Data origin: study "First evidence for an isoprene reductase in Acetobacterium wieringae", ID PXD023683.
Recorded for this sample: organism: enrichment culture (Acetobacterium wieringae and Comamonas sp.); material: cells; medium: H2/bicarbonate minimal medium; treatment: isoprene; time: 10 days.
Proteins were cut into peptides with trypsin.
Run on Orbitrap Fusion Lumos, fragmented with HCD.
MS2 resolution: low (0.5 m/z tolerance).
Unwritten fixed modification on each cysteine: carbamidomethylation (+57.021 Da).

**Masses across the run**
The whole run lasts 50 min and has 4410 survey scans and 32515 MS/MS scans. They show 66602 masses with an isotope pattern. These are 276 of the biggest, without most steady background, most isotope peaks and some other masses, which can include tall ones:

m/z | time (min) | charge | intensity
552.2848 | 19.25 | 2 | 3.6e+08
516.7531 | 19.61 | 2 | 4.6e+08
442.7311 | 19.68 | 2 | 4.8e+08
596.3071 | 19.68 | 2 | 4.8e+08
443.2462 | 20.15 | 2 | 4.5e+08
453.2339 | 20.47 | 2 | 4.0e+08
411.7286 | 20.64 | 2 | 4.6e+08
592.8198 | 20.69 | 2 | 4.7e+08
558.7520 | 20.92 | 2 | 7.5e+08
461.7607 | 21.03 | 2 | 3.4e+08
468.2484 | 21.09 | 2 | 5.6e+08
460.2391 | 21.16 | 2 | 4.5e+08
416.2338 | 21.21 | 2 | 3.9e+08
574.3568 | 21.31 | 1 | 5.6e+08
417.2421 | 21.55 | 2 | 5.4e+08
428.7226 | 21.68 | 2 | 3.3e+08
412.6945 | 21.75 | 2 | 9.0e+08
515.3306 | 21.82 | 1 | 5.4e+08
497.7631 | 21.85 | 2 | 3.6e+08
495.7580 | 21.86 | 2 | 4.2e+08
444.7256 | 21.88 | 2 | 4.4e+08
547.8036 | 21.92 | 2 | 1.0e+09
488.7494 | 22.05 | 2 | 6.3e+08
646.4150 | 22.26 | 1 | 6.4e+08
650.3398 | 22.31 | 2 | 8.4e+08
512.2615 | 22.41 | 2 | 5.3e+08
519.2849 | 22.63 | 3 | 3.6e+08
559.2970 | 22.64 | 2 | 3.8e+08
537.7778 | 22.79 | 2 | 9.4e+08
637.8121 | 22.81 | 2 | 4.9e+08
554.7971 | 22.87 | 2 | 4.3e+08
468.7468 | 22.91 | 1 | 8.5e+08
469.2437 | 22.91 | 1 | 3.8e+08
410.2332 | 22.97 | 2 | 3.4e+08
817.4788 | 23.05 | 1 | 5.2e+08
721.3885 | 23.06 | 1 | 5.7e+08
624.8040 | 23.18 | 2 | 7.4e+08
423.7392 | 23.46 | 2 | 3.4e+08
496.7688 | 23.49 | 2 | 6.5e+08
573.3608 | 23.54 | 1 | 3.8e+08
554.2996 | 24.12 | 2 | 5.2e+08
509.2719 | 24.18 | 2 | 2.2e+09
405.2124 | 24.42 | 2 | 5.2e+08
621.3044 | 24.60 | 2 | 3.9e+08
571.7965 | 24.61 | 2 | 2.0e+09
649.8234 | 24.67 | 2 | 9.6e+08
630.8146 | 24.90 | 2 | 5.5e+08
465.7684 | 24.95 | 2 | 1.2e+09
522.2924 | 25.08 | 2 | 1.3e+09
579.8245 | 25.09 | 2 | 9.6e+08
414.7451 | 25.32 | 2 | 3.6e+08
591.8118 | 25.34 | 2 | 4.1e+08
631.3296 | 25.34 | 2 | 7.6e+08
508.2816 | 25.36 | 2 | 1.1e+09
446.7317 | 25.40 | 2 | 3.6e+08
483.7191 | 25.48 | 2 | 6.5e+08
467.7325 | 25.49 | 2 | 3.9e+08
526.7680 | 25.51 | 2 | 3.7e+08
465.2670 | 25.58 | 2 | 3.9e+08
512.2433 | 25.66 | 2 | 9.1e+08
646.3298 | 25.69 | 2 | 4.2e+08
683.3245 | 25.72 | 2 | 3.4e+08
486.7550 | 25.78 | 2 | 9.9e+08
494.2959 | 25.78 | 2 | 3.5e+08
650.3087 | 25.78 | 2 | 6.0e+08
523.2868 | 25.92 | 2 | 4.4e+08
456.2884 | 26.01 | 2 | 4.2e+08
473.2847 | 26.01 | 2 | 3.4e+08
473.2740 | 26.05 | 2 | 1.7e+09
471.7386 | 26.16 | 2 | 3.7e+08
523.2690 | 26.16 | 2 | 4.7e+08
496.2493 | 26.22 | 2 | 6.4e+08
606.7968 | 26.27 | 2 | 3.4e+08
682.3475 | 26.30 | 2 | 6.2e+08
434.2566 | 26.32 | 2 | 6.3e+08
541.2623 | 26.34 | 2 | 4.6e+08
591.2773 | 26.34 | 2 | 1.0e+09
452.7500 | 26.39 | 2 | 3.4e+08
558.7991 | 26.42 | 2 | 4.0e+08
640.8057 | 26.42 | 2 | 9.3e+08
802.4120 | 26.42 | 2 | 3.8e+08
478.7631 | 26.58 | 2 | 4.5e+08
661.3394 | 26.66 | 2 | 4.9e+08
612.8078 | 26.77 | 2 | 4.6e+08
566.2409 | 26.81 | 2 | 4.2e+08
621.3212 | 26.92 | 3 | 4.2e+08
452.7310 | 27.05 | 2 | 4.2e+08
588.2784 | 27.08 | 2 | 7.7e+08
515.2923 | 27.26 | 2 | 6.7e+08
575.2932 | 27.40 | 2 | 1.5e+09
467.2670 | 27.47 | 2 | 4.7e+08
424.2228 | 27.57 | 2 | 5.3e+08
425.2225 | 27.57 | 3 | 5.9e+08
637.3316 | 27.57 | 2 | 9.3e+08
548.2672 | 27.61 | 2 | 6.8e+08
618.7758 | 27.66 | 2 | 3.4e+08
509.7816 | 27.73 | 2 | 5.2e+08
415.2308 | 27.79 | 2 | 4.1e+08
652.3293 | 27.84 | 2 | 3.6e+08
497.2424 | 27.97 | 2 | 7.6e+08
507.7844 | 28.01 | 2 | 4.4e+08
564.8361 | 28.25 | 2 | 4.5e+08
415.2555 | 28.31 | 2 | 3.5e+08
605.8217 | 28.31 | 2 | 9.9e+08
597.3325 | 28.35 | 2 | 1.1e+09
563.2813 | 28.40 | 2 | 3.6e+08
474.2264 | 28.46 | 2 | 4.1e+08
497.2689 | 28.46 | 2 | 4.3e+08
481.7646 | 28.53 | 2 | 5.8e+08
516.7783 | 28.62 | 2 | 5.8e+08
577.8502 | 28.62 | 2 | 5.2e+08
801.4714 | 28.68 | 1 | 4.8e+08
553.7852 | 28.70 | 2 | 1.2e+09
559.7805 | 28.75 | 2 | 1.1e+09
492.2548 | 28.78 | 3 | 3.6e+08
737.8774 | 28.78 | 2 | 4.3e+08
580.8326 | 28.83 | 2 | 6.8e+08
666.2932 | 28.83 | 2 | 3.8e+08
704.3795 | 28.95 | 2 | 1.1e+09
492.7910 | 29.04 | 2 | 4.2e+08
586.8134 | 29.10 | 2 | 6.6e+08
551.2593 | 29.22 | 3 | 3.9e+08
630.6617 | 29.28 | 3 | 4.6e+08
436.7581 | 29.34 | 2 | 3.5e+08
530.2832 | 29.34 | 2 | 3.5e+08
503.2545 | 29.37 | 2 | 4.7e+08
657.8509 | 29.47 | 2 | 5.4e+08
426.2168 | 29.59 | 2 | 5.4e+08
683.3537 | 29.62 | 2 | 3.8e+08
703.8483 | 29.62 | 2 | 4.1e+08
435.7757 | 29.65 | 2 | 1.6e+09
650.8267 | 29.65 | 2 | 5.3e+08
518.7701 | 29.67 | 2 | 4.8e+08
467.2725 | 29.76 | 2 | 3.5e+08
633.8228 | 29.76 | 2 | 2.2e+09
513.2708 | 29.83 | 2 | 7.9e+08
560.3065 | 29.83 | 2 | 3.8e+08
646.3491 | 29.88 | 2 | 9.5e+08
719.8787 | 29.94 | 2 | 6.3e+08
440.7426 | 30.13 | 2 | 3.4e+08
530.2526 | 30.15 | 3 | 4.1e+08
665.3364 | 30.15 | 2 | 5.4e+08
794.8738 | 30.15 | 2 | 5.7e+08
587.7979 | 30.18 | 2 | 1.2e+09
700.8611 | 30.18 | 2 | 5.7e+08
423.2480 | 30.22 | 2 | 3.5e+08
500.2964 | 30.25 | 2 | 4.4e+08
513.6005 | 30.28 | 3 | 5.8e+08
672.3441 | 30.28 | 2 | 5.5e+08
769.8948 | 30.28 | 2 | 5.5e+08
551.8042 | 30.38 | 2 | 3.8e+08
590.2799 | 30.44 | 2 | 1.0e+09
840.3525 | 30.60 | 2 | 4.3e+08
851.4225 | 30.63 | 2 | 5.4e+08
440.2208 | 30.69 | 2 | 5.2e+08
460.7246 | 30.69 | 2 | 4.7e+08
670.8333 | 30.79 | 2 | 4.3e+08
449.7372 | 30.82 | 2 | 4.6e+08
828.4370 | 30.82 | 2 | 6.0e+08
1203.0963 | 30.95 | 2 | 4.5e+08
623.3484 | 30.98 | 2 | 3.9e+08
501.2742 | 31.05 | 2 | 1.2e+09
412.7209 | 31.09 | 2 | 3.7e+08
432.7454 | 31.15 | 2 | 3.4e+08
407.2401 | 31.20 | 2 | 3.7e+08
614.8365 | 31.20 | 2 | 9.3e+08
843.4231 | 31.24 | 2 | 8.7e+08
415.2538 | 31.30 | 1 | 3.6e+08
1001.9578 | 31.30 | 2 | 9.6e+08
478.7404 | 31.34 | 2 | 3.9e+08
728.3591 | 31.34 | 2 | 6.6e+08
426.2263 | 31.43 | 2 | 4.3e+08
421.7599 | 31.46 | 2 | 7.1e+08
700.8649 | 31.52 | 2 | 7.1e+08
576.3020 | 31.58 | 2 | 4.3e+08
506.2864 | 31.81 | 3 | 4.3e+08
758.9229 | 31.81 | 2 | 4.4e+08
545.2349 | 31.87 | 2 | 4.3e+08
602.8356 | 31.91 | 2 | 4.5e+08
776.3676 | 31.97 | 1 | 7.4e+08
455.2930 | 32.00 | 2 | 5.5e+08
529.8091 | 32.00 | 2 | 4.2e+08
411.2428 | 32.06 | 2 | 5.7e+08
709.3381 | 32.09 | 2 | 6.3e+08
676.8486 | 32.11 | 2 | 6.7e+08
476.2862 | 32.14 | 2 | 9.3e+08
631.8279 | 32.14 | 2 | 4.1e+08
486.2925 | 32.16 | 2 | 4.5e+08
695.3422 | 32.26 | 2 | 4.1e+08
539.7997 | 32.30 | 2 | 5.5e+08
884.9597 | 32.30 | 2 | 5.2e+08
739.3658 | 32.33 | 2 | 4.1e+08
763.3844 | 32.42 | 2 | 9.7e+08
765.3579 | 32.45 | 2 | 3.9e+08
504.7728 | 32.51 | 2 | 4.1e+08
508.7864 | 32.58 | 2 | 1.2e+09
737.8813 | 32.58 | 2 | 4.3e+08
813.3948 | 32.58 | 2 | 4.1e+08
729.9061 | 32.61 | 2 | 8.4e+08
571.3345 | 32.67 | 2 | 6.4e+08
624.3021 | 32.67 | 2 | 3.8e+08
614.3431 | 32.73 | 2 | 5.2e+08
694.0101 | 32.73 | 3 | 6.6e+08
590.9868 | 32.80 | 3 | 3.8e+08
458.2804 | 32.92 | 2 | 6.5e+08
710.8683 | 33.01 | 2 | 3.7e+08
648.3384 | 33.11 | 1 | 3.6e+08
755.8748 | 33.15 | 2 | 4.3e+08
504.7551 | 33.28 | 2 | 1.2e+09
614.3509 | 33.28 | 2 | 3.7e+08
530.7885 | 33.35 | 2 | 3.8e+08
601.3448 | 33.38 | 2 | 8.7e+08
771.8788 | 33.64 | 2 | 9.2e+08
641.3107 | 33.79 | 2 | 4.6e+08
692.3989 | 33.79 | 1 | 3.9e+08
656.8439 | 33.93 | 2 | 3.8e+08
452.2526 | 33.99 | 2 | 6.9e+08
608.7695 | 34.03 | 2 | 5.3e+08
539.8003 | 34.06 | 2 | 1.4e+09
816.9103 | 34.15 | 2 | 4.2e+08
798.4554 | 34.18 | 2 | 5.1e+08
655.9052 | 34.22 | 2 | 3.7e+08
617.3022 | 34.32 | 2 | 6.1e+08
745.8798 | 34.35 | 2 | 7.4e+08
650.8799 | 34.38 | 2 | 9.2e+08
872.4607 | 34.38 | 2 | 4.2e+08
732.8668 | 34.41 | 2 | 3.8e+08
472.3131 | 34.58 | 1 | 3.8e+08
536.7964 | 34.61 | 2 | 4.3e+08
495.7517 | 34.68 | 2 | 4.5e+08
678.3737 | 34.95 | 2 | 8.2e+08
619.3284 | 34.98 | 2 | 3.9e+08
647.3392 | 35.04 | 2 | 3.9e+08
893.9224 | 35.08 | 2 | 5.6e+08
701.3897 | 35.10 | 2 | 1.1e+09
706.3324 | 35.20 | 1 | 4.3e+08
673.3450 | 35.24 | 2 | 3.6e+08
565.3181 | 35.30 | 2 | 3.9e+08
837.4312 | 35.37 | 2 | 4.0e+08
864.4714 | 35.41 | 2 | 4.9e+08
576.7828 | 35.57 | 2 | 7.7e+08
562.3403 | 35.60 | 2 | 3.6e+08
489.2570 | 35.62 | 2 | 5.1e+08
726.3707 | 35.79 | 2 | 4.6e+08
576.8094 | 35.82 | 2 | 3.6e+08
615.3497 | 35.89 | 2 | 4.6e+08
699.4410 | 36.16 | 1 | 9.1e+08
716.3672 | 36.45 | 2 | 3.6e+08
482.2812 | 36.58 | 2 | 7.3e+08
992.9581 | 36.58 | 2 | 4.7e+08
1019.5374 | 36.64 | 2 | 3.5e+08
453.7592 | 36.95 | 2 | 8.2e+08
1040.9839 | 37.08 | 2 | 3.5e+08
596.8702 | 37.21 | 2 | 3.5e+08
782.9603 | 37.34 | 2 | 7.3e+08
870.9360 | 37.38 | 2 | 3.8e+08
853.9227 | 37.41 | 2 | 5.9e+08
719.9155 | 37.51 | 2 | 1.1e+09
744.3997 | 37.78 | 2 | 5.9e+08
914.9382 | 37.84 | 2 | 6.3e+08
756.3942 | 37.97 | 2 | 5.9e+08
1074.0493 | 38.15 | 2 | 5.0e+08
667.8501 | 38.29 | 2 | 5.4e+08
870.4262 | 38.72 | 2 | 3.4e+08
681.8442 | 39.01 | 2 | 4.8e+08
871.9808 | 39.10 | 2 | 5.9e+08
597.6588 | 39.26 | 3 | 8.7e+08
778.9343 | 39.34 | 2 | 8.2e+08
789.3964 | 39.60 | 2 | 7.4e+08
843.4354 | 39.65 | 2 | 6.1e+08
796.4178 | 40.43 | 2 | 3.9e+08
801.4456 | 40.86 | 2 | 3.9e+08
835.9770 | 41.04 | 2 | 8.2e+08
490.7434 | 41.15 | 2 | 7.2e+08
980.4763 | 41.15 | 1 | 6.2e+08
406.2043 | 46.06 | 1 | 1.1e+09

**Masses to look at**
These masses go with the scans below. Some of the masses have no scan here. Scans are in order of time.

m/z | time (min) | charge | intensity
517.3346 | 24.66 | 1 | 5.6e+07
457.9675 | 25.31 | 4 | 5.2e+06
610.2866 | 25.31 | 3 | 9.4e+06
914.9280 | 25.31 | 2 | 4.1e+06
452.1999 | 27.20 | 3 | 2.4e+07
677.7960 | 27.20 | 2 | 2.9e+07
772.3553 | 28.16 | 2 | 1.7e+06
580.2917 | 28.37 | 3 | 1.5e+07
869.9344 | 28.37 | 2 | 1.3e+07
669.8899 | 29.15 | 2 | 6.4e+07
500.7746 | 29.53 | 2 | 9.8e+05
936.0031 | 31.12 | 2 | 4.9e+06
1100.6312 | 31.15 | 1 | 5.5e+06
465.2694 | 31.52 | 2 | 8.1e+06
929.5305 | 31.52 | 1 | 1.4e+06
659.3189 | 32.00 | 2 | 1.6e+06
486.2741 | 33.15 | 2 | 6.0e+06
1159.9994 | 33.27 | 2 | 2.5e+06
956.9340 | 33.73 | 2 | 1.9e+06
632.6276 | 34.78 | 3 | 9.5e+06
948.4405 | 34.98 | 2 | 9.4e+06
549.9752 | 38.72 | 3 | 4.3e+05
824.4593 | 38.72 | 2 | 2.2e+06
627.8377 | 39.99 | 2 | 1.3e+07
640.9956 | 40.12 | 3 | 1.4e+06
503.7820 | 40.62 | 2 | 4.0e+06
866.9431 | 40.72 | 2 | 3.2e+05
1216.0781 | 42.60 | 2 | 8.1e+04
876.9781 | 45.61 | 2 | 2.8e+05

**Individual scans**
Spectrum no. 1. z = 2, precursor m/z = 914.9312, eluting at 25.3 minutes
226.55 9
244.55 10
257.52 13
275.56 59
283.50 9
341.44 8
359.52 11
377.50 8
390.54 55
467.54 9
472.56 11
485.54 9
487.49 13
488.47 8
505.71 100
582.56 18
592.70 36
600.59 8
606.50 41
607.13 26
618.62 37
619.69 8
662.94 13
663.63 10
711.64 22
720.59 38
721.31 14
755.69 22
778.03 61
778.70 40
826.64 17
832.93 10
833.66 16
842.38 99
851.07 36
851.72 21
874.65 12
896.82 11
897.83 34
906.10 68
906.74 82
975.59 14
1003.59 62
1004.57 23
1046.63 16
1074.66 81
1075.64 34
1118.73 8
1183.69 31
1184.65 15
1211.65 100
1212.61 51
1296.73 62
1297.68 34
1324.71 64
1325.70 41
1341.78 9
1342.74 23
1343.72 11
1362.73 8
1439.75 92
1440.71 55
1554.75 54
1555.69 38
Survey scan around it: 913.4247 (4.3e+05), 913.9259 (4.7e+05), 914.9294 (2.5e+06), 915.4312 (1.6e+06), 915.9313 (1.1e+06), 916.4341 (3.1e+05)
Ion assignments: y2 +KK at 275.56 | y3 +D at 390.54 | y4 +N(deam) at 505.71 | y5 +I at 618.62 | y6 +H at 755.69 | y7 +A at 826.64 | y9 +YE at 1118.73 | y11 +DE at 1362.73 | b3 +YFR at 467.54 | b4 +D at 582.56 | b5 +E at 711.64 | b6 +Y at 874.65 | b7 +E at 1003.59 | b8 +A at 1074.66 | b9 +H at 1211.65 | b9++ at 606.50 | b10 +I at 1324.71 | b10++ at 662.94 | b11 +N(deam) at 1439.75 | b11++ at 720.59 | b12 +D at 1554.75 | b12++ at 778.03 | y4-H2O at 487.49 | y5-H2O at 600.59 | a2 at 283.50 | a7 at 975.59 | a8 at 1046.63 | p-H2O++ at 906.10 | y5 isotope at 619.69 | b7 isotope at 1004.57 | b8 isotope at 1075.64 | b9 isotope at 1212.61 | b10 isotope at 1325.70 | b11 isotope at 1440.71 | b12 isotope at 1555.69
Potential peptides:
1) YFRDEYEAHIN(deam)DKK (99%)

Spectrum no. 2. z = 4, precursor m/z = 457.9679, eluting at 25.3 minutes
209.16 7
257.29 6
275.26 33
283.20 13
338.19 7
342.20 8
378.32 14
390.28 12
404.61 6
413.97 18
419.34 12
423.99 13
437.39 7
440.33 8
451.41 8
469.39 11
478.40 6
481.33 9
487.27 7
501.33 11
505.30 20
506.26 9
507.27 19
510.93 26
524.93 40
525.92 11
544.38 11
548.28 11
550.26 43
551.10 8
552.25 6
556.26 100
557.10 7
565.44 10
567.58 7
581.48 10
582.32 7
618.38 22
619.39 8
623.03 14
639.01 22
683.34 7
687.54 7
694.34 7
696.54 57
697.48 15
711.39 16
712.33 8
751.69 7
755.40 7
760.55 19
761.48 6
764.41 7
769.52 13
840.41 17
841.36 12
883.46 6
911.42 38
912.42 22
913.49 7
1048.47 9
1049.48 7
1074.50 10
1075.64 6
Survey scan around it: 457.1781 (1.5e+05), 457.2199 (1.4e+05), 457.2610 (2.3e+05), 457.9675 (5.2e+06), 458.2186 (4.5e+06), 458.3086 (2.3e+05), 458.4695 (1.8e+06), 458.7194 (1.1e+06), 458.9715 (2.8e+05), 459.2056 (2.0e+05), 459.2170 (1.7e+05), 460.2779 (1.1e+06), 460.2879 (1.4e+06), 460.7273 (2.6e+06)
The same neutral mass as scan 1, at another charge and at about the same time. The peaks in common include that scan's b4, b5, b8, y2, y3, y4, y5 and y6.
Ion assignments: y2 +KK at 275.26 | y3 +D at 390.28 | y4 +N(deam) at 505.30 | y5 +I at 618.38 | y6 +H at 755.40 | y6++ at 378.32 | y7++ +A at 413.97 | y8++ +E at 478.40 | y12+++ at 507.27 | y13+++ +F at 556.26 | b4 at 582.32 | b5 +E at 711.39 | b8 +YEA at 1074.50 | y2-H2O at 257.29 | y4-H2O at 487.27 | y8-H2O++ at 469.39 | b5-NH3 at 694.34 | a2 at 283.20 | a5 at 683.34 | y4 isotope at 506.26 | y5 isotope at 619.39 | b5 isotope at 712.33 | b8 isotope at 1075.64
Potential peptides:
1) YFRDEYEAHIN(deam)DKK (98%)

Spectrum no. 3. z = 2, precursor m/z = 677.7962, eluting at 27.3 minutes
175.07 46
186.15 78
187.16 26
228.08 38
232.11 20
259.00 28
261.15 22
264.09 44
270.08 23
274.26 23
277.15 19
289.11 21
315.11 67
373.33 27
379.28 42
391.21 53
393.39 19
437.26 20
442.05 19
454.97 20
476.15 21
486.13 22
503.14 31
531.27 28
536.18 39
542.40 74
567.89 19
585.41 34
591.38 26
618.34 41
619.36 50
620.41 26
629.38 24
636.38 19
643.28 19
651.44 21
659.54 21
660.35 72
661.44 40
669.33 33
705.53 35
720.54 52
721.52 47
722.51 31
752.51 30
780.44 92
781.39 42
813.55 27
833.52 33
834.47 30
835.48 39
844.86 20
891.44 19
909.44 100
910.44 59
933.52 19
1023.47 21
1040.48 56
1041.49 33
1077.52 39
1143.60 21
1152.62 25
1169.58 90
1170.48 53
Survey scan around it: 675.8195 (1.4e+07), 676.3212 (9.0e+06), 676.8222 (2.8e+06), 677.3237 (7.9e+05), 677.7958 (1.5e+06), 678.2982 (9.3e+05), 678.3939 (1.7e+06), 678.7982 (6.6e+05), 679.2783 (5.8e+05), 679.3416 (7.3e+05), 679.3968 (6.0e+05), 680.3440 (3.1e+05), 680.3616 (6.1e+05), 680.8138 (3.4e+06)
Ion assignments: y1 +R at 175.07 | y2 +G at 232.11 | y3 +F at 379.28 | y4 +Y at 542.40 | y6 +TH at 780.44 | y7 +E at 909.44 | y8 +M at 1040.48 | y9 +E at 1169.58 | y9++ at 585.41 | b2 +GQ at 186.15 | b3 +E at 315.11 | y7-H2O at 891.44 | y8-NH3 at 1023.47 | y9-NH3 or a10 at 1152.62 | y6 isotope at 781.39 | y7 isotope at 910.44 | y8 isotope at 1041.49 | y9 isotope at 1170.48
Potential peptides:
1) GQEMETHYFGR (99%)

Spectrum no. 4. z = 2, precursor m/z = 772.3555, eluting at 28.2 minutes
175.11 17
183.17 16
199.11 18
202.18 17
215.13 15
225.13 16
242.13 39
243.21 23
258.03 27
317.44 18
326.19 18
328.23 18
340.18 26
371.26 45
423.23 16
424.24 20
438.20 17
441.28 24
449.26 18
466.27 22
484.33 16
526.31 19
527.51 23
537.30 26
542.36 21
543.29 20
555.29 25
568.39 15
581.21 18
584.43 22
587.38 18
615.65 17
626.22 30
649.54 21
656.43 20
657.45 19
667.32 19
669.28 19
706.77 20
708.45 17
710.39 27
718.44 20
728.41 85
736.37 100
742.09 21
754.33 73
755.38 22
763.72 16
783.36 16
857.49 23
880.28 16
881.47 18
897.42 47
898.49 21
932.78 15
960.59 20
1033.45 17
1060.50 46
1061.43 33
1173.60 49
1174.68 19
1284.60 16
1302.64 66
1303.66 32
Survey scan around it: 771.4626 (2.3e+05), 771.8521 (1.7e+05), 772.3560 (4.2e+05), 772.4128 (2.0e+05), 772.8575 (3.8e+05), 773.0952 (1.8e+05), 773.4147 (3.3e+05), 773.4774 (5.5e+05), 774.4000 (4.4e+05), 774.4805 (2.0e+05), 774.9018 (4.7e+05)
Ion assignments: y1 +R at 175.11 | y3 +YQ at 466.27 | y4 +D at 581.21 | y6 +DS at 783.36 | y7 +N at 897.42 | y8 +Y at 1060.50 | y9 +L at 1173.60 | y9++ at 587.38 | y10 +E at 1302.64 | b2 +IQ at 242.13 | b3 +E at 371.26 | b4 +L at 484.33 | y10-H2O at 1284.60 | b2-NH3 at 225.13 | y3-NH3 or y7++ at 449.26 | y7 isotope at 898.49 | y8 isotope at 1061.43 | y9 isotope at 1174.68 | y10 isotope at 1303.66
Potential peptides:
1) IQELYNDSDYQR (99%)

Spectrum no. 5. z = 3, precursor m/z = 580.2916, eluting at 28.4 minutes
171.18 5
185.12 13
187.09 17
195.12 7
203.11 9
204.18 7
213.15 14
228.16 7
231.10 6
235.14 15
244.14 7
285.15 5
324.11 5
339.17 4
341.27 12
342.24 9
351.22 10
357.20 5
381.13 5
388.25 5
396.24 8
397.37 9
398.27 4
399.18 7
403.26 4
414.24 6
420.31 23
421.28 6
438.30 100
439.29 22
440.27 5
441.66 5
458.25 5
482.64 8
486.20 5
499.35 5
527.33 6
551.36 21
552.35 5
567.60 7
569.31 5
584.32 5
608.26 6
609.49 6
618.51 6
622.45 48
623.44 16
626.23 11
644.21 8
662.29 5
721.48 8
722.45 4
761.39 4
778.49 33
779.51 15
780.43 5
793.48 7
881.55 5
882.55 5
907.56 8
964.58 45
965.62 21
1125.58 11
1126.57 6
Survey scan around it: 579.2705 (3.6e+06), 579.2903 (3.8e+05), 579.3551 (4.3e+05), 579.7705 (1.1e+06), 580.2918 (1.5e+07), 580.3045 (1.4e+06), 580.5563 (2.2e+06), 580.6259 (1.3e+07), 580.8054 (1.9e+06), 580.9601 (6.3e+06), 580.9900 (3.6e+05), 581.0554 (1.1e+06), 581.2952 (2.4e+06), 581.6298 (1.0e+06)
Ion assignments: y3 +HGK at 341.27 | y3++ at 171.18 | y4 +P at 438.30 | y5 +I at 551.36 | y6 +A at 622.45 | y7 +V at 721.48 | y8 +G at 778.49 | y9 +E at 907.56 | y10 +G at 964.58 | y10++ at 482.64 | y13++ +TGI at 618.51 | b2 +ET at 231.10 | b7 at 662.29 | y2-NH3 at 187.09 | y4-H2O at 420.31 | b2-H2O at 213.15 | b4-H2O at 399.18 | b5-H2O at 486.20 | b7-H2O at 644.21 | a2 at 203.11 | y4 isotope at 439.29 | y5 isotope at 552.35 | y6 isotope at 623.44 | y7 isotope at 722.45 | y8 isotope at 779.51 | y10 isotope at 965.62
Potential peptides:
1) ETEGSTGIGEGVAIPHGK (99%)

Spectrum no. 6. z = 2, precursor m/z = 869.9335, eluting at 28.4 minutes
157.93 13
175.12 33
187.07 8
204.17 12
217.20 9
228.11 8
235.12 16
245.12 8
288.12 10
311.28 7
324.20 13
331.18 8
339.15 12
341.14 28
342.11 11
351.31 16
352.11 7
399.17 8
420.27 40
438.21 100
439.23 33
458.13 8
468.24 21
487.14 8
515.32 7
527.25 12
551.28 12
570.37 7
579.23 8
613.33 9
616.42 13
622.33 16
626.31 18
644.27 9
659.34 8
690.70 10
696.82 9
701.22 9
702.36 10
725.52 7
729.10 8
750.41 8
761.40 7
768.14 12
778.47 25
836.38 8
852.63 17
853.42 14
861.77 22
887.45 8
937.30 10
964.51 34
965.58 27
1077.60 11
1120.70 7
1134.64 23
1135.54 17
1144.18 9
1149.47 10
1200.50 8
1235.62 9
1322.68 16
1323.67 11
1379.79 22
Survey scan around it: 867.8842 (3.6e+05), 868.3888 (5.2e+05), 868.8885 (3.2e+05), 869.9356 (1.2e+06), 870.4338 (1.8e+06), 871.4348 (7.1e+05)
The same neutral mass as scan 5, at another charge and at about the same time. Recurring here: scan 5's y3, y4, y5, y6, y8 and y10.
Ion assignments: y2 +GK at 204.17 | y3 +H at 341.14 | y4 +P at 438.21 | y5 +I at 551.28 | y6 +A at 622.33 | y8 +GV at 778.47 | y10 +GE at 964.51 | y11 +I at 1077.60 | y12 +G at 1134.64 | y13 +T at 1235.62 | y14 +S at 1322.68 | y15 +G at 1379.79 | y2-NH3 at 187.07 | y3-NH3 at 324.20 | y4-H2O at 420.27 | y8-NH3 at 761.40 | b4-H2O at 399.17 | b7-H2O at 644.27 | y4 isotope at 439.23 | y12 isotope at 1135.54 | y14 isotope at 1323.67
Potential peptides:
1) ETEGSTGIGEGVAIPHGK (99%)

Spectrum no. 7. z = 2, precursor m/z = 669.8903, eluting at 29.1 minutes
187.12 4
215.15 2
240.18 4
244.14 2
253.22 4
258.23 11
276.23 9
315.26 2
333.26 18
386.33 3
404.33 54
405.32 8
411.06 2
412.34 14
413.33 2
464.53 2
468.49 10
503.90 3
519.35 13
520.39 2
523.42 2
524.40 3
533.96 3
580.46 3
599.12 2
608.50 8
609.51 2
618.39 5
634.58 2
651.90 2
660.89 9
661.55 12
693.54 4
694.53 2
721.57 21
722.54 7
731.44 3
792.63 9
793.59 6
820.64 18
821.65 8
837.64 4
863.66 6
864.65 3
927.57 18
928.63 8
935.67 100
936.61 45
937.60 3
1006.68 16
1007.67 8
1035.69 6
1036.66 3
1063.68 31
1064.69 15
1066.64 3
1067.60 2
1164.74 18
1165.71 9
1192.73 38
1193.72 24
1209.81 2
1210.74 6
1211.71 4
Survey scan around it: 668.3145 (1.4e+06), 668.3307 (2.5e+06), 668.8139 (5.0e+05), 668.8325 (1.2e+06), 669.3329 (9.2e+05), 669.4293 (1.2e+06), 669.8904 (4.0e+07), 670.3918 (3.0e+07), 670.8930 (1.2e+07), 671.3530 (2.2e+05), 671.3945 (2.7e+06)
Ion assignments: none
Potential peptides: no confident match

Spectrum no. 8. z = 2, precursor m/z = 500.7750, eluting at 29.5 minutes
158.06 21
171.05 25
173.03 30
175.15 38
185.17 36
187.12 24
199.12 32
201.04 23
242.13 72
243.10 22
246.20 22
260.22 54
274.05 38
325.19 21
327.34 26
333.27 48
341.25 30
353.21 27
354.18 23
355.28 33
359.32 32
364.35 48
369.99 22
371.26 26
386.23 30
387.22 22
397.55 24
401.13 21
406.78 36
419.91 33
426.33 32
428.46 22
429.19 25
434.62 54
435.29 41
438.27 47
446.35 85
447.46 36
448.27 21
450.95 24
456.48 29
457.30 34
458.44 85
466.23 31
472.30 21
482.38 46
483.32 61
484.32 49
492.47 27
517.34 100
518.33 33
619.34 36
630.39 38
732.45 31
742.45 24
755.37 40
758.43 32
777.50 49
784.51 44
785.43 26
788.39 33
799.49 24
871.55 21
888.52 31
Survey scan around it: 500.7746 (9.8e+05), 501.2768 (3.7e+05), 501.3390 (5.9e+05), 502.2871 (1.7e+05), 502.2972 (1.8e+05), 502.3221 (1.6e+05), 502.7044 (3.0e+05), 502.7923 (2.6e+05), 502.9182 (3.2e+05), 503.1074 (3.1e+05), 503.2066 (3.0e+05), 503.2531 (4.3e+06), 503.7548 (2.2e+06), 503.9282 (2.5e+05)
Ion assignments: y1 +R at 175.15 | y2 +A at 246.20 | y3 +S at 333.27 | y4 +L at 446.35 | y5 +A at 517.34 | y6 +L at 630.39 | y7++ +P at 364.35 | y8 +G at 784.51 | y9 +S at 871.55 | b3 +ESG at 274.05 | b4 +P at 371.26 | b8 at 755.37 | y1-NH3 at 158.06 | y4-NH3 at 429.19 | b2-H2O at 199.12 | b4-H2O at 353.21 | b5-H2O at 466.23 | y5 isotope at 518.33 | y8 isotope at 785.43
Potential peptides:
1) ESGPLALSAR (99%)

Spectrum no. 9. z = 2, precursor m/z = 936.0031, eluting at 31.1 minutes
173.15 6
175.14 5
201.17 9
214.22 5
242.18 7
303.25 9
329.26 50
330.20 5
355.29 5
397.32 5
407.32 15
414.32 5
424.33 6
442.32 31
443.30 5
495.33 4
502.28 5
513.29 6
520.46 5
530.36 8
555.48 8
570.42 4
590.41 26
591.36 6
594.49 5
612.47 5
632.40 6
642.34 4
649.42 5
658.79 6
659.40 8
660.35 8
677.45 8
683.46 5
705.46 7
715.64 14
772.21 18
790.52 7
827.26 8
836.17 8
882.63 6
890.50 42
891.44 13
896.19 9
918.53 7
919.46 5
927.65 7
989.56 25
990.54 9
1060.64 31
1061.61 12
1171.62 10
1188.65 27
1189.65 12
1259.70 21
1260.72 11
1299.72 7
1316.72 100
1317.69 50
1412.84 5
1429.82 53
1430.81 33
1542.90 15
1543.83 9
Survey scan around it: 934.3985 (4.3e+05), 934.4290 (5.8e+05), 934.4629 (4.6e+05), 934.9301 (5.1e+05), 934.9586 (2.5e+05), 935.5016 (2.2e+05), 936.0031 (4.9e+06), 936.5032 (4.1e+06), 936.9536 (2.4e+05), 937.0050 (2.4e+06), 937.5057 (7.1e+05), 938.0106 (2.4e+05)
Ion assignments: y1 +R at 175.14 | y2 +K at 303.25 | y5 +GTE at 590.41 | y6 +D at 705.46 | y8 +GQ at 890.50 | y9 +V at 989.56 | y9++ at 495.33 | y10 +A at 1060.64 | y11 +Q at 1188.65 | y12 +A at 1259.70 | y13 +G at 1316.72 | y14 +L at 1429.82 | y14++ at 715.64 | y15 +I at 1542.90 | y15++ at 772.21 | y16++ +Q at 836.17 | b2 +SL at 201.17 | b3 +Q at 329.26 | b4 +I at 442.32 | b5 +L at 555.48 | b6 +G at 612.47 | b7 +A at 683.46 | b9 +QA at 882.63 | y11-NH3 at 1171.62 | y13-NH3 at 1299.72 | y14-NH3 at 1412.84 | b4-H2O at 424.33 | b6-H2O at 594.49 | a2 at 173.15 | b4 isotope at 443.30 | y5 isotope at 591.36 | y8 isotope at 891.44 | y9 isotope at 990.54 | y10 isotope at 1061.61 | y11 isotope at 1189.65 | y12 isotope at 1260.72 | y13 isotope at 1317.69 | y14 isotope at 1430.81 | y15 isotope at 1543.83
Potential peptides:
1) SLQILGAQAVGQDGTEKR (99%)

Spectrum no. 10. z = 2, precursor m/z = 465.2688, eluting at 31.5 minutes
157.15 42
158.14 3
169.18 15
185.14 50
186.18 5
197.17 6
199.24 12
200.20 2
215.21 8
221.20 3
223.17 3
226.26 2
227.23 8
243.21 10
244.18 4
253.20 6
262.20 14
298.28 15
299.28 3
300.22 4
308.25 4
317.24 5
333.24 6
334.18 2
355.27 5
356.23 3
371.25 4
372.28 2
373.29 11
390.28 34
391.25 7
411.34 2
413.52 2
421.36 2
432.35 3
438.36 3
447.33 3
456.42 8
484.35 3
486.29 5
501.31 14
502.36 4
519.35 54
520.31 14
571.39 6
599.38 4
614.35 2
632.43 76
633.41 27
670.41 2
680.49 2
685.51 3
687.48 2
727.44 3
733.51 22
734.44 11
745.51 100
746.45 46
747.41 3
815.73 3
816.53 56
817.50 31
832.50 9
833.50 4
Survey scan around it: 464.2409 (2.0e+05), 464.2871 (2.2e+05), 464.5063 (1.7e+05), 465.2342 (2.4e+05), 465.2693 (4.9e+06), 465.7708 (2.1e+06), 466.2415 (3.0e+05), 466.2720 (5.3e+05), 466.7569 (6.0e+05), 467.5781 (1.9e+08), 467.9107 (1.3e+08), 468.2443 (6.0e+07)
Ion assignments: y2 +DK at 262.20 | y3 +A at 333.24 | y4 +G at 390.28 | y5 +E at 519.35 | y6 +L at 632.43 | y7 +L at 745.51 | y8 +A at 816.53 | b2 +LA at 185.14 | b3 +L at 298.28 | b4 +L at 411.34 | y5-H2O at 501.31 | y6-H2O at 614.35 | y7-H2O at 727.44 | a2 at 157.15 | y4-NH3 or y7++ at 373.29 | p-H2O++ at 456.42 | y4 isotope at 391.25 | y5 isotope at 520.31 | y6 isotope at 633.41 | y7 isotope at 746.45 | y8 isotope at 817.50
Potential peptides:
1) LALLEGADK (99%)

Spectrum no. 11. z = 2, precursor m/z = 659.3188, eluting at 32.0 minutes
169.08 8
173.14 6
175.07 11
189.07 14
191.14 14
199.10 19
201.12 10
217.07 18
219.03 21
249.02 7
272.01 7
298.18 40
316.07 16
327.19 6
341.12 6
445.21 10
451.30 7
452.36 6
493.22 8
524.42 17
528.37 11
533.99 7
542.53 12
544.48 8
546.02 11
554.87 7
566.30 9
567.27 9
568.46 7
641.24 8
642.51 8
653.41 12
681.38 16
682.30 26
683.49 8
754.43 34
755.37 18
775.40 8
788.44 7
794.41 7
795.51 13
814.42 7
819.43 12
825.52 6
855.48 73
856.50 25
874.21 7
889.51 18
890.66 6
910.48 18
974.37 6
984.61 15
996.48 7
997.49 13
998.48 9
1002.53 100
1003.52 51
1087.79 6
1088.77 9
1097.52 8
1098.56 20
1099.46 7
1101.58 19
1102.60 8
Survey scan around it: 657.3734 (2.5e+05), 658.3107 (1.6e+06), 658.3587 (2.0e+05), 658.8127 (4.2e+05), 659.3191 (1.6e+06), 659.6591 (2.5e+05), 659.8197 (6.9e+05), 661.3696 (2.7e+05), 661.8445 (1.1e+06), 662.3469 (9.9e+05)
Ion assignments: y1 +R at 175.07 | y4 +YSV at 524.42 | y5 +E at 653.41 | y5++ at 327.19 | y6 +T at 754.43 | y7 +T at 855.48 | y8 +F at 1002.53 | y9 +V at 1101.58 | b2 +DT at 217.07 | b3 +V at 316.07 | b7 at 794.41 | b2-H2O at 199.10 | b3-H2O at 298.18 | b4-H2O at 445.21 | a2 at 189.07 | y6 isotope at 755.37 | y7 isotope at 856.50 | y8 isotope at 1003.52 | y9 isotope at 1102.60
Potential peptides:
1) DTVFTTEYSVR (98%)

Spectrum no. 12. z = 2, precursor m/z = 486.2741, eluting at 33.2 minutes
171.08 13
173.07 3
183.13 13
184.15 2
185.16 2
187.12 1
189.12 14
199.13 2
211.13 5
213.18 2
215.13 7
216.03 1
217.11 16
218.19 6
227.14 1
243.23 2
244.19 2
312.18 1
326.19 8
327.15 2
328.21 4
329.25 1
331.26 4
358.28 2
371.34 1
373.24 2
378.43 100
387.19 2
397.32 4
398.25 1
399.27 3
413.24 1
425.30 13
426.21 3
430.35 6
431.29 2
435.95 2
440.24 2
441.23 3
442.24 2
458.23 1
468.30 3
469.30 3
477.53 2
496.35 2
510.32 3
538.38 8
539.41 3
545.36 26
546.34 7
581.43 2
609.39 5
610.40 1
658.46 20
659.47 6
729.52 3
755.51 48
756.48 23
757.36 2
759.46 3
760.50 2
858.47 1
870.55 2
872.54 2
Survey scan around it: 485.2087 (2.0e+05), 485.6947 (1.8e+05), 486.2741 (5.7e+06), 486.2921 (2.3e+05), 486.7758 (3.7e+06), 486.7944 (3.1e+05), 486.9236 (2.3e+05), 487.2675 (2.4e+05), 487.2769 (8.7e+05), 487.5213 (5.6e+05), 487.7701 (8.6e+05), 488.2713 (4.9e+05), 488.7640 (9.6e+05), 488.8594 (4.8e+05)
Ion assignments: y2 +AK at 218.19 | y3 +L at 331.26 | y4 +V at 430.35 | y5 +D at 545.36 | y6 +I at 658.46 | y7 +P at 755.51 | y7++ at 378.43 | y8++ +D at 435.95 | b2 +TD at 217.11 | a2 at 189.12 | a4 at 399.27 | y4 isotope at 431.29 | y5 isotope at 546.34 | y6 isotope at 659.47 | y7 isotope at 756.48
Potential peptides:
1) TDPIDVLAK (99%)

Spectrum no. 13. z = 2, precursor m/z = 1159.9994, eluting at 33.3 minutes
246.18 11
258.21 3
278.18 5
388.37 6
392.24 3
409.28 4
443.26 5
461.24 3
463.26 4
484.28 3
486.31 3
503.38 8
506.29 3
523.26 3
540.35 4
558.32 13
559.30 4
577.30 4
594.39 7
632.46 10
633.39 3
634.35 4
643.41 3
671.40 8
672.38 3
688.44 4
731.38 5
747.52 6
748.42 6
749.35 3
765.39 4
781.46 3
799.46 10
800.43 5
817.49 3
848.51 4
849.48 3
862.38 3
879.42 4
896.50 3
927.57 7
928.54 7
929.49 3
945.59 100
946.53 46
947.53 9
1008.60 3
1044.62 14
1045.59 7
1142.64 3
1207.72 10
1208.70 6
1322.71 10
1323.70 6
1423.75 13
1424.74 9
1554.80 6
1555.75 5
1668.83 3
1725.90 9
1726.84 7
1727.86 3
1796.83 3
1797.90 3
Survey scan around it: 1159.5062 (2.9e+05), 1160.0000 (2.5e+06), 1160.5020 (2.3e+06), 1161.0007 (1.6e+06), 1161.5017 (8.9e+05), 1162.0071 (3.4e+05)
Ion assignments: y3 +LQK at 388.37 | y4 +D at 503.38 | y5 +E at 632.46 | y7 +TD at 848.51 | y8 +P at 945.59 | y9 +V at 1044.62 | y10 +Y at 1207.72 | y11 +D at 1322.71 | y12 +T at 1423.75 | y14 +NM at 1668.83 | y15 +G at 1725.90 | y16 +A at 1796.83 | b2 +MN at 246.18 | b3 +Y at 409.28 | b4 +N at 523.26 | b5 +A at 594.39 | b7 +GN at 765.39 | b8 +M at 896.50 | y2-NH3 at 258.21 | y4-NH3 at 486.31 | y8-H2O at 927.57 | b3-NH3 at 392.24 | b4-NH3 at 506.29 | b5-NH3 at 577.30 | b6-NH3 at 634.35 | b7-NH3 at 748.42 | b8-NH3 at 879.42 | b7-NH3 isotope at 749.35 | y8 isotope at 946.53 | y9 isotope at 1045.59 | y10 isotope at 1208.70 | y11 isotope at 1323.70 | y12 isotope at 1424.74 | y15 isotope at 1726.84 | y16 isotope at 1797.90
Potential peptides:
1) MNYNAGNMTDYVPTDEDLQK (99%)

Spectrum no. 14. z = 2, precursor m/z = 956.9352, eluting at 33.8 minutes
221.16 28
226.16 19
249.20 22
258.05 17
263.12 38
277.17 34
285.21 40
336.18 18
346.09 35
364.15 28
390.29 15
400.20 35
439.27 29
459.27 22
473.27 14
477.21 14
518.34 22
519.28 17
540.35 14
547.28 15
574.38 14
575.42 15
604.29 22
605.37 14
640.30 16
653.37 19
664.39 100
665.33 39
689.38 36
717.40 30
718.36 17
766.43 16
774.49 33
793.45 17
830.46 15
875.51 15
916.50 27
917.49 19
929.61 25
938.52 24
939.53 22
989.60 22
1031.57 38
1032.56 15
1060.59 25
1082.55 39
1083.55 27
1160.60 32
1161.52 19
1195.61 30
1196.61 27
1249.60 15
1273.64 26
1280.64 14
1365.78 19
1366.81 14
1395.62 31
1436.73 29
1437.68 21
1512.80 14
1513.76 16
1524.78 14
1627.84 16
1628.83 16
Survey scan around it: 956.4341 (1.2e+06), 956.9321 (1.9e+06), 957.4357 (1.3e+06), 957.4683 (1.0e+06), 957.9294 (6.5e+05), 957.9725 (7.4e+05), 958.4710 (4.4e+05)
Ion assignments: y3 +YEK at 439.27 | y5 +PQ at 664.39 | y6 +E at 793.45 | y9 +GMT at 1082.55 | y10 +I at 1195.61 | y12 +GI at 1365.78 | y13 +F at 1512.80 | y14 +D at 1627.84 | b2 +M(ox)H at 285.21 | b3 +D at 400.20 | b4 +F at 547.28 | b5 +G at 604.29 | b6 +I at 717.40 | b7 +I at 830.46 | a6 at 689.38 | y5 isotope at 665.33 | b6 isotope at 718.36 | y9 isotope at 1083.55 | y10 isotope at 1196.61 | y12 isotope at 1366.81 | y13 isotope at 1513.76 | y14 isotope at 1628.83
Potential peptides:
1) M(ox)HDFGIIGMTEPQYEK picked at isotope +1 (98%)

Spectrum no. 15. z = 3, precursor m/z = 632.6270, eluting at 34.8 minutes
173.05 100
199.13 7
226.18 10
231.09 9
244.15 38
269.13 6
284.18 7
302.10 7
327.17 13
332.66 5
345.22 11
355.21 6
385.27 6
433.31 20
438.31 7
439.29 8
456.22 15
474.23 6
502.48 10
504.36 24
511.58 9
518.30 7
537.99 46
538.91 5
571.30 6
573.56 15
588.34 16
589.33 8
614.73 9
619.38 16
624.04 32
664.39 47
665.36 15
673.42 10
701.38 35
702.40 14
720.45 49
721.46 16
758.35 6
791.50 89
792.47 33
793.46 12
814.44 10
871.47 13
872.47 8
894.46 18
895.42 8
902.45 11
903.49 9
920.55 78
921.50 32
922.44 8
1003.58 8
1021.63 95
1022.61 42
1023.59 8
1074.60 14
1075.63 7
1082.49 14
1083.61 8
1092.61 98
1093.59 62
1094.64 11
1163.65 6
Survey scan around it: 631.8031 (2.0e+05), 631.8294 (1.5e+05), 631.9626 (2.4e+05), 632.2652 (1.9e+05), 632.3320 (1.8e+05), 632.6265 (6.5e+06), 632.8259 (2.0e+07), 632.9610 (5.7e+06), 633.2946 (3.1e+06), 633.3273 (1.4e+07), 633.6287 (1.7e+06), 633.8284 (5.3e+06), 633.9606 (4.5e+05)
Ion assignments: y3 +YEK at 439.29 | y4++ +Q at 284.18 | y5 +P at 664.39 | y5++ at 332.66 | y7 +TE at 894.46 | y9 +GM at 1082.49 | b2 +MH at 269.13 | b5 +DFG at 588.34 | b6 +I at 701.38 | b8 +IG at 871.47 | y8-H2O++ at 504.36 | b13-H2O++ at 720.45 | a6 at 673.42 | b7 or y14++ at 814.44 | b5 isotope at 589.33 | b6 isotope at 702.40 | b8 isotope at 872.47 | y7 isotope at 895.42 | y9 isotope at 1083.61
Potential peptides:
1) MHDFGIIGMTEPQYEK (99%)

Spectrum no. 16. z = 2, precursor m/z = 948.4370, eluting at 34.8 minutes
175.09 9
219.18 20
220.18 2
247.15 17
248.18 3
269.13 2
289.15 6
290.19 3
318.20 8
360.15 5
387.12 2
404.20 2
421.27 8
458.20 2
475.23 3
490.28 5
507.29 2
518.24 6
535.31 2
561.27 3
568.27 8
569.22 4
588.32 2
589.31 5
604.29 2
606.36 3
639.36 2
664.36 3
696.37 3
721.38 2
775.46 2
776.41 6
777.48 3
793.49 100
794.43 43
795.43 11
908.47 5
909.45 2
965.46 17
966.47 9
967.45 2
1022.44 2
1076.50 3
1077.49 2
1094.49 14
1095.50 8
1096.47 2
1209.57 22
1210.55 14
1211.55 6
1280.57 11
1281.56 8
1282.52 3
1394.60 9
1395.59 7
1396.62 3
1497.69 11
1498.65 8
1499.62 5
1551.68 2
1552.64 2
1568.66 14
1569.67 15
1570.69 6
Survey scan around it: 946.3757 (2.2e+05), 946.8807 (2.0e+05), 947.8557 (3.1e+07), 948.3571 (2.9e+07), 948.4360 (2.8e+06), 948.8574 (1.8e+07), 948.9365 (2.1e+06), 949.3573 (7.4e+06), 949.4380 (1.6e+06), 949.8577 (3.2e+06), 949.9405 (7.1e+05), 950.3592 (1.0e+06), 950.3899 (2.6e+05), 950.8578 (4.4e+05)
Ion assignments: y1 +R at 175.09 | y9 at 1022.44 | b4 at 458.20 | y3-H2O at 387.12 | y7-H2O at 776.41 | b5-NH3 at 604.29
Potential peptides:
1) QNKSYRPIDAGTCDDR (85%)

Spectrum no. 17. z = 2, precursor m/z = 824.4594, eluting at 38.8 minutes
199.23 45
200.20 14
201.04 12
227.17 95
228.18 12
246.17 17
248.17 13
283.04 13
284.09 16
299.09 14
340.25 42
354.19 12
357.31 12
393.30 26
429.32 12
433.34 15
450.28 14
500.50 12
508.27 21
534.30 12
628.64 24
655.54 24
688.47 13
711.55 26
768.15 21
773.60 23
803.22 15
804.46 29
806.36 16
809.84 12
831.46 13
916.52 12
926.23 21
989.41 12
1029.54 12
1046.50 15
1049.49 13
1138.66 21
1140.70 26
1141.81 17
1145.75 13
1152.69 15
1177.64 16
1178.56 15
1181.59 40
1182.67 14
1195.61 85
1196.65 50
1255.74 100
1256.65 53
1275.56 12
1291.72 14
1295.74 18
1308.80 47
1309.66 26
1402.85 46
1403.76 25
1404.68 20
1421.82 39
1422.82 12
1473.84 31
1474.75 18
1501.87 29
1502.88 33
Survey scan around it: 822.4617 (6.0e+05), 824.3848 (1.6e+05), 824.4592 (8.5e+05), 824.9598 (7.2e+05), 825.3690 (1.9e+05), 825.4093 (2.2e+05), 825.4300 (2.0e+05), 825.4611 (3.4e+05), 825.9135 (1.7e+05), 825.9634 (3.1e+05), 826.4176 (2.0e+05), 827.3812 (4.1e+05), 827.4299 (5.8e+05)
Ion assignments: y2 +VK at 246.17 | y3 +F at 393.30 | y4 +D at 508.27 | y9 at 1138.66 | y10 +G at 1195.61 | y11 +L at 1308.80 | y12 +L at 1421.82 | y12++ at 711.55 | y13++ +L at 768.15 | b2 +IL at 227.17 | b3 +L at 340.25 | b10 at 1140.70 | b11 +D at 1255.74 | b11++ at 628.64 | b12 +F at 1402.85 | b13 +V at 1501.87 | y10-H2O at 1177.64 | y11-NH3 at 1291.72 | a2 at 199.23 | b10 isotope at 1141.81 | y10 isotope at 1196.65 | b11 isotope at 1256.65 | y11 isotope at 1309.66 | y12 isotope at 1422.82 | b13 isotope at 1502.88
Potential peptides:
1) ILLLGPDRFDDFVK (99%)

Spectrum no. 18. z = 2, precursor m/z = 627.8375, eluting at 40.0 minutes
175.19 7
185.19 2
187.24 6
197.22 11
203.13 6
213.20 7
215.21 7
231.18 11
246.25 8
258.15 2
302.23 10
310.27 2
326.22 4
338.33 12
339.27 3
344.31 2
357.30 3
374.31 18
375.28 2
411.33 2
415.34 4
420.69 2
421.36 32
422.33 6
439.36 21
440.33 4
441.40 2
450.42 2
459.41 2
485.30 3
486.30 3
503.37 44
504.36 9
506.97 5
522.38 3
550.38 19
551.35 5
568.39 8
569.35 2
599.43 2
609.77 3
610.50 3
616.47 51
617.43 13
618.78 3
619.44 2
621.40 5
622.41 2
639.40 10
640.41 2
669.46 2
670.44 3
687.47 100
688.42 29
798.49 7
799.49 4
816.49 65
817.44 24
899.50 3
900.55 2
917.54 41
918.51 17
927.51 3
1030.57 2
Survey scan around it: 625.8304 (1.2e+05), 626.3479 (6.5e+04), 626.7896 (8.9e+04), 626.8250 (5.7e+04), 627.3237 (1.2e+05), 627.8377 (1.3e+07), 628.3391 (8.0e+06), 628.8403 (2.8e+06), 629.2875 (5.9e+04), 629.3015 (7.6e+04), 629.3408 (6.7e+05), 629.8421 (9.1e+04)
Ion assignments: y1 +R at 175.19 | y2 +A at 246.25 | y3 +Q at 374.31 | y4 +E at 503.37 | y5 +L at 616.47 | y6 +A at 687.47 | y6++ at 344.31 | y7 +E at 816.49 | y8 +T at 917.54 | y8++ at 459.41 | y9 +L at 1030.57 | b3 +(pyro)-QIL at 338.33 | b4 +T at 439.36 | b5 +E at 568.39 | b6 +A at 639.40 | y3-NH3 at 357.30 | y4-H2O at 485.30 | y5-NH3 at 599.43 | y6-H2O at 669.46 | y6-NH3 at 670.44 | y7-H2O at 798.49 | y8-H2O at 899.50 | b4-H2O at 421.36 | b5-H2O at 550.38 | b6-H2O at 621.40 | a2 at 197.22 | a3 at 310.27 | a4 at 411.33 | y3 isotope at 375.28 | b4 isotope at 440.33 | y4 isotope at 504.36 | b5 isotope at 569.35 | y5 isotope at 617.43 | b6 isotope at 640.41 | y6 isotope at 688.42 | y7 isotope at 817.44 | y8 isotope at 918.51
Potential peptides:
1) (pyro)-QILTEALEQAR (99%)

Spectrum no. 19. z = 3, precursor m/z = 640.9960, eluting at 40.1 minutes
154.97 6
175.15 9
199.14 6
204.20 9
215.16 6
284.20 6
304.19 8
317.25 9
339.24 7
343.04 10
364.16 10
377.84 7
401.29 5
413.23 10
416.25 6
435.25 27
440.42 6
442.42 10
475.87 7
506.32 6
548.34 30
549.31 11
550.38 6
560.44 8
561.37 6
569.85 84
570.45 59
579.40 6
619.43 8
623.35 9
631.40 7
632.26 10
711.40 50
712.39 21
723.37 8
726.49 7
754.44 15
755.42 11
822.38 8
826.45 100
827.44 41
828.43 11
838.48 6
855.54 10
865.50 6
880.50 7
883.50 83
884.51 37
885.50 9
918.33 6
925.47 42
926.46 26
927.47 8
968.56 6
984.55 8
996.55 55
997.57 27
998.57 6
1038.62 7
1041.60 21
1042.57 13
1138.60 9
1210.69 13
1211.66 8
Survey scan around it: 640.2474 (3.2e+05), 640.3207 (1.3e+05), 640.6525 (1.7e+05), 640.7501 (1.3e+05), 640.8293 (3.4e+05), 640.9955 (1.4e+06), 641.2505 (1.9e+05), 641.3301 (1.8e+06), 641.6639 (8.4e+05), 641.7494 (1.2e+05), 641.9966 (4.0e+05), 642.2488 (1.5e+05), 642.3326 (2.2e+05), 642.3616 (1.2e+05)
Ion assignments: y1 +R at 175.15 | y2 +E at 304.19 | y3 +M at 435.25 | y4 +L at 548.34 | y5 +Y at 711.40 | y6 +D at 826.45 | y7 +V at 925.47 | y8 +I at 1038.62 | b3 +KPI at 339.24 | b7 at 754.44 | b7++ at 377.84 | b8 +E at 883.50 | b8++ at 442.42 | b9 +I at 996.55 | b11 +VD at 1210.69 | a7 at 726.49 | y4 isotope at 549.31 | y5 isotope at 712.39 | y6 isotope at 827.44 | b8 isotope at 884.51 | y7 isotope at 926.46 | b9 isotope at 997.57 | b11 isotope at 1211.66
Potential peptides:
1) KPIQTADEIVDYLMER (99%)

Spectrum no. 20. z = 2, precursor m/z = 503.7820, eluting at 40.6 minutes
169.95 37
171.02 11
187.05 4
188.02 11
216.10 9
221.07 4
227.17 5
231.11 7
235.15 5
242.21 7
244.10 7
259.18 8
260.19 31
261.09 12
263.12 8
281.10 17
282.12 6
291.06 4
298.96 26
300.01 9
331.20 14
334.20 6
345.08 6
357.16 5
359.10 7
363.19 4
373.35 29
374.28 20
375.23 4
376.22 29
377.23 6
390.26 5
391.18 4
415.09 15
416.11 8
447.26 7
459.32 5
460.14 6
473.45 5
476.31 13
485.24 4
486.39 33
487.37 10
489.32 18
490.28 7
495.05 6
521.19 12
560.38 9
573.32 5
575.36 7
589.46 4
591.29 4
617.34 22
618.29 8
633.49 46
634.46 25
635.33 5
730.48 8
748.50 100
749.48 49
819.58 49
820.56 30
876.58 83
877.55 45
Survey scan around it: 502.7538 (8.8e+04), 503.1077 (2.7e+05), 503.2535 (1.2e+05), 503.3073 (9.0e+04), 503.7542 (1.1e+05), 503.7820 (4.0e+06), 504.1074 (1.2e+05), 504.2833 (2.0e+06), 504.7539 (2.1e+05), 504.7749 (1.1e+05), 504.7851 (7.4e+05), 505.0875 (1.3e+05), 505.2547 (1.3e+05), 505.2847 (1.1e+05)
Ion assignments: y2 +IK at 260.19 | y3 +L at 373.35 | y4 +L at 486.39 | y5 +F at 633.49 | y6 +D at 748.50 | y7 +A at 819.58 | y8 +G at 876.58 | b2 +(carb)-SG at 188.02 | b3 +A at 259.18 | b5 +DF at 521.19 | y6-H2O at 730.48 | a3 at 231.11 | y4 isotope at 487.37 | y5 isotope at 634.46 | y6 isotope at 749.48 | y7 isotope at 820.56 | y8 isotope at 877.55
Potential peptides:
1) (carb)-SGADFLLIK (80%)

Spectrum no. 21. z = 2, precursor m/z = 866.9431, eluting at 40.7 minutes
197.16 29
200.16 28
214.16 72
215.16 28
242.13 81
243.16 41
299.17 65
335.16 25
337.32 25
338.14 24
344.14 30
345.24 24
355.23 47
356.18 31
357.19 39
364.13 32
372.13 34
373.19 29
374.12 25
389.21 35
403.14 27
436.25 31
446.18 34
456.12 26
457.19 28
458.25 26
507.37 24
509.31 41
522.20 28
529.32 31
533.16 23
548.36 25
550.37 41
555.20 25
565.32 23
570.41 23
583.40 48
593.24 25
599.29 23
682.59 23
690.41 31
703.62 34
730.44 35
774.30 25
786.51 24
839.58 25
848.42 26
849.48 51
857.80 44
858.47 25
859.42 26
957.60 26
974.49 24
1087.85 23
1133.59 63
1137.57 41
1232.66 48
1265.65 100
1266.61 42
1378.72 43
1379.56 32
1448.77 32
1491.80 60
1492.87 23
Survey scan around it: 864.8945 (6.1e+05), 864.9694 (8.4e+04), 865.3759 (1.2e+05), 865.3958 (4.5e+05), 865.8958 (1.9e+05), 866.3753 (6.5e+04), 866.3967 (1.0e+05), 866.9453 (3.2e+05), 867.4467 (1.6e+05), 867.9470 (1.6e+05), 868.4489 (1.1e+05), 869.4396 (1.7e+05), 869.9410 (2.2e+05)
Ion assignments: y3 +TSK at 335.16 | y4 +T at 436.25 | y5 +F at 583.40 | y6 +F at 730.44 | y7 +E at 859.42 | y8 +D at 974.49 | y9 +Y at 1137.57 | y11 +GA at 1265.65 | y12 +L at 1378.72 | y13 +L at 1491.80 | b2 +QI at 242.13 | b3 +L at 355.23 | y5-H2O at 565.32 | b3-H2O at 337.32 | b5-H2O at 507.37 | b10-NH3 at 1133.59 | a2 at 214.16 | p-H2O++ at 857.80 | y11 isotope at 1266.61 | y12 isotope at 1379.56 | y13 isotope at 1492.87
Potential peptides:
1) QILLGAYDEFFTTSK (99%)

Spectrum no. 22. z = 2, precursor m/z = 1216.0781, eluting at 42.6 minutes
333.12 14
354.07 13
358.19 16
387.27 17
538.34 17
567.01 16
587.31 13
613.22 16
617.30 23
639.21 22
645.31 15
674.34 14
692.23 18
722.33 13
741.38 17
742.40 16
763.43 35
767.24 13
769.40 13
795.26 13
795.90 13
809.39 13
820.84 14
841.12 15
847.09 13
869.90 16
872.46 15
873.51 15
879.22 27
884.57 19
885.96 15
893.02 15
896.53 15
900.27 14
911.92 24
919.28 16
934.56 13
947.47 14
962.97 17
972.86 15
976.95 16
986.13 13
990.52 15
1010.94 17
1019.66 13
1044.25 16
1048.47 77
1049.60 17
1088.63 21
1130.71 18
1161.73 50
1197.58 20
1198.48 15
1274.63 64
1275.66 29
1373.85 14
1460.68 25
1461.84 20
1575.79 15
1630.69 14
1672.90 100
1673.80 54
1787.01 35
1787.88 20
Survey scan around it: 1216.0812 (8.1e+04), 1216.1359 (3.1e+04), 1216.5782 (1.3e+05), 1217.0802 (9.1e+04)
Ion assignments: y3 +ASR at 333.12 | y6 +WED at 763.43 | y9 +GEV at 1048.47 | y10 +I at 1161.73 | y11 +L at 1274.63 | y12 +V at 1373.85 | y13 +S at 1460.68 | y14 +D at 1575.79 | y15 +P at 1672.90 | y16 +N at 1787.01 | b4 at 387.27 | b6 +EE at 645.31 | b7-H2O at 741.38 | a6 at 617.30 | y9 isotope at 1049.60 | y11 isotope at 1275.66 | y13 isotope at 1461.84 | y15 isotope at 1673.80 | y16 isotope at 1787.88
Potential peptides:
1) AAMLEENPDSVLIGEVWEDASR (99%)

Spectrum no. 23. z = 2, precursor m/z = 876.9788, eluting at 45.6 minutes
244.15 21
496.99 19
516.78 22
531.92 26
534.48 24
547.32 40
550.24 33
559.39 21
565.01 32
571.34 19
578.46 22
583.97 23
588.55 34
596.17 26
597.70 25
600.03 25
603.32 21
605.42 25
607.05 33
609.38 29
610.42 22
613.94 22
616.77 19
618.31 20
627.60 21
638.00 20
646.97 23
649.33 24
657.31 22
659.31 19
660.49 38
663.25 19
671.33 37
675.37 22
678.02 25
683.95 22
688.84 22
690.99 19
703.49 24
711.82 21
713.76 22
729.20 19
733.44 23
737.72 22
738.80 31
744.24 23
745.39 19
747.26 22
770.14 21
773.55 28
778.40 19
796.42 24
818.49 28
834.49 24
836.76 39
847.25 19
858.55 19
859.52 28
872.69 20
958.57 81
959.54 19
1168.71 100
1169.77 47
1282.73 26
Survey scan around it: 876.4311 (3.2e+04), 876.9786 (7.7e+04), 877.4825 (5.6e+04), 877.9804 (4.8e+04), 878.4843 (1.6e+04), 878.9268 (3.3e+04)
Ion assignments: y5 at 547.32 | y6 +L at 660.49 | y7 +L at 773.55 | y9 +GQ at 958.57 | y11 +PI at 1168.71 | y12 +N at 1282.73 | b2 +EN at 244.15 | b7-NH3 at 778.40 | b8-H2O at 834.49 | y9 isotope at 959.54 | y11 isotope at 1169.77
Potential peptides:
1) ENLNNPIGQLLTELGK (90%)

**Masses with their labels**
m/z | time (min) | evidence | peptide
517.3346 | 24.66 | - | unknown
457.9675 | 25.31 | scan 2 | YFRDEYEAHIN(deam)DKK
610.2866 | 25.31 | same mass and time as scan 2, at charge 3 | YFRDEYEAHIN(deam)DKK
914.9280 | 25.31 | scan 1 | YFRDEYEAHIN(deam)DKK
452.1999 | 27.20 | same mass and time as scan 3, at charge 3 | GQEMETHYFGR
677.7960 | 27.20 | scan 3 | GQEMETHYFGR
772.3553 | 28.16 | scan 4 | IQELYNDSDYQR
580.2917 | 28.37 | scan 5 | ETEGSTGIGEGVAIPHGK
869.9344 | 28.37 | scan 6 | ETEGSTGIGEGVAIPHGK
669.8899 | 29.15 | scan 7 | unknown
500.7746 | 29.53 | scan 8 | ESGPLALSAR
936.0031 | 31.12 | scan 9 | SLQILGAQAVGQDGTEKR
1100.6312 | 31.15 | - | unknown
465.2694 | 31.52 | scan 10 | LALLEGADK
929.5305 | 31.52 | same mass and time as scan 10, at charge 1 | LALLEGADK
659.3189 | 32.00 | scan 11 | DTVFTTEYSVR
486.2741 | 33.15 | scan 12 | TDPIDVLAK
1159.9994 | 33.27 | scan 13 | MNYNAGNMTDYVPTDEDLQK
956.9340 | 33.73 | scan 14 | M(ox)HDFGIIGMTEPQYEK picked at isotope +1
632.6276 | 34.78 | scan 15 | MHDFGIIGMTEPQYEK
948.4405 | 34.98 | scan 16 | QNKSYRPIDAGTCDDR
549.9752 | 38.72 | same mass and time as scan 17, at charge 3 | ILLLGPDRFDDFVK
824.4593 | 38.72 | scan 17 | ILLLGPDRFDDFVK
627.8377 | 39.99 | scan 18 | (pyro)-QILTEALEQAR
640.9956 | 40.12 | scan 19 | KPIQTADEIVDYLMER
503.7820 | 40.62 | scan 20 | (carb)-SGADFLLIK (uncertain)
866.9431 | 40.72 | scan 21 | QILLGAYDEFFTTSK
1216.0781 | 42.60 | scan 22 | AAMLEENPDSVLIGEVWEDASR
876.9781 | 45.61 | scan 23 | ENLNNPIGQLLTELGK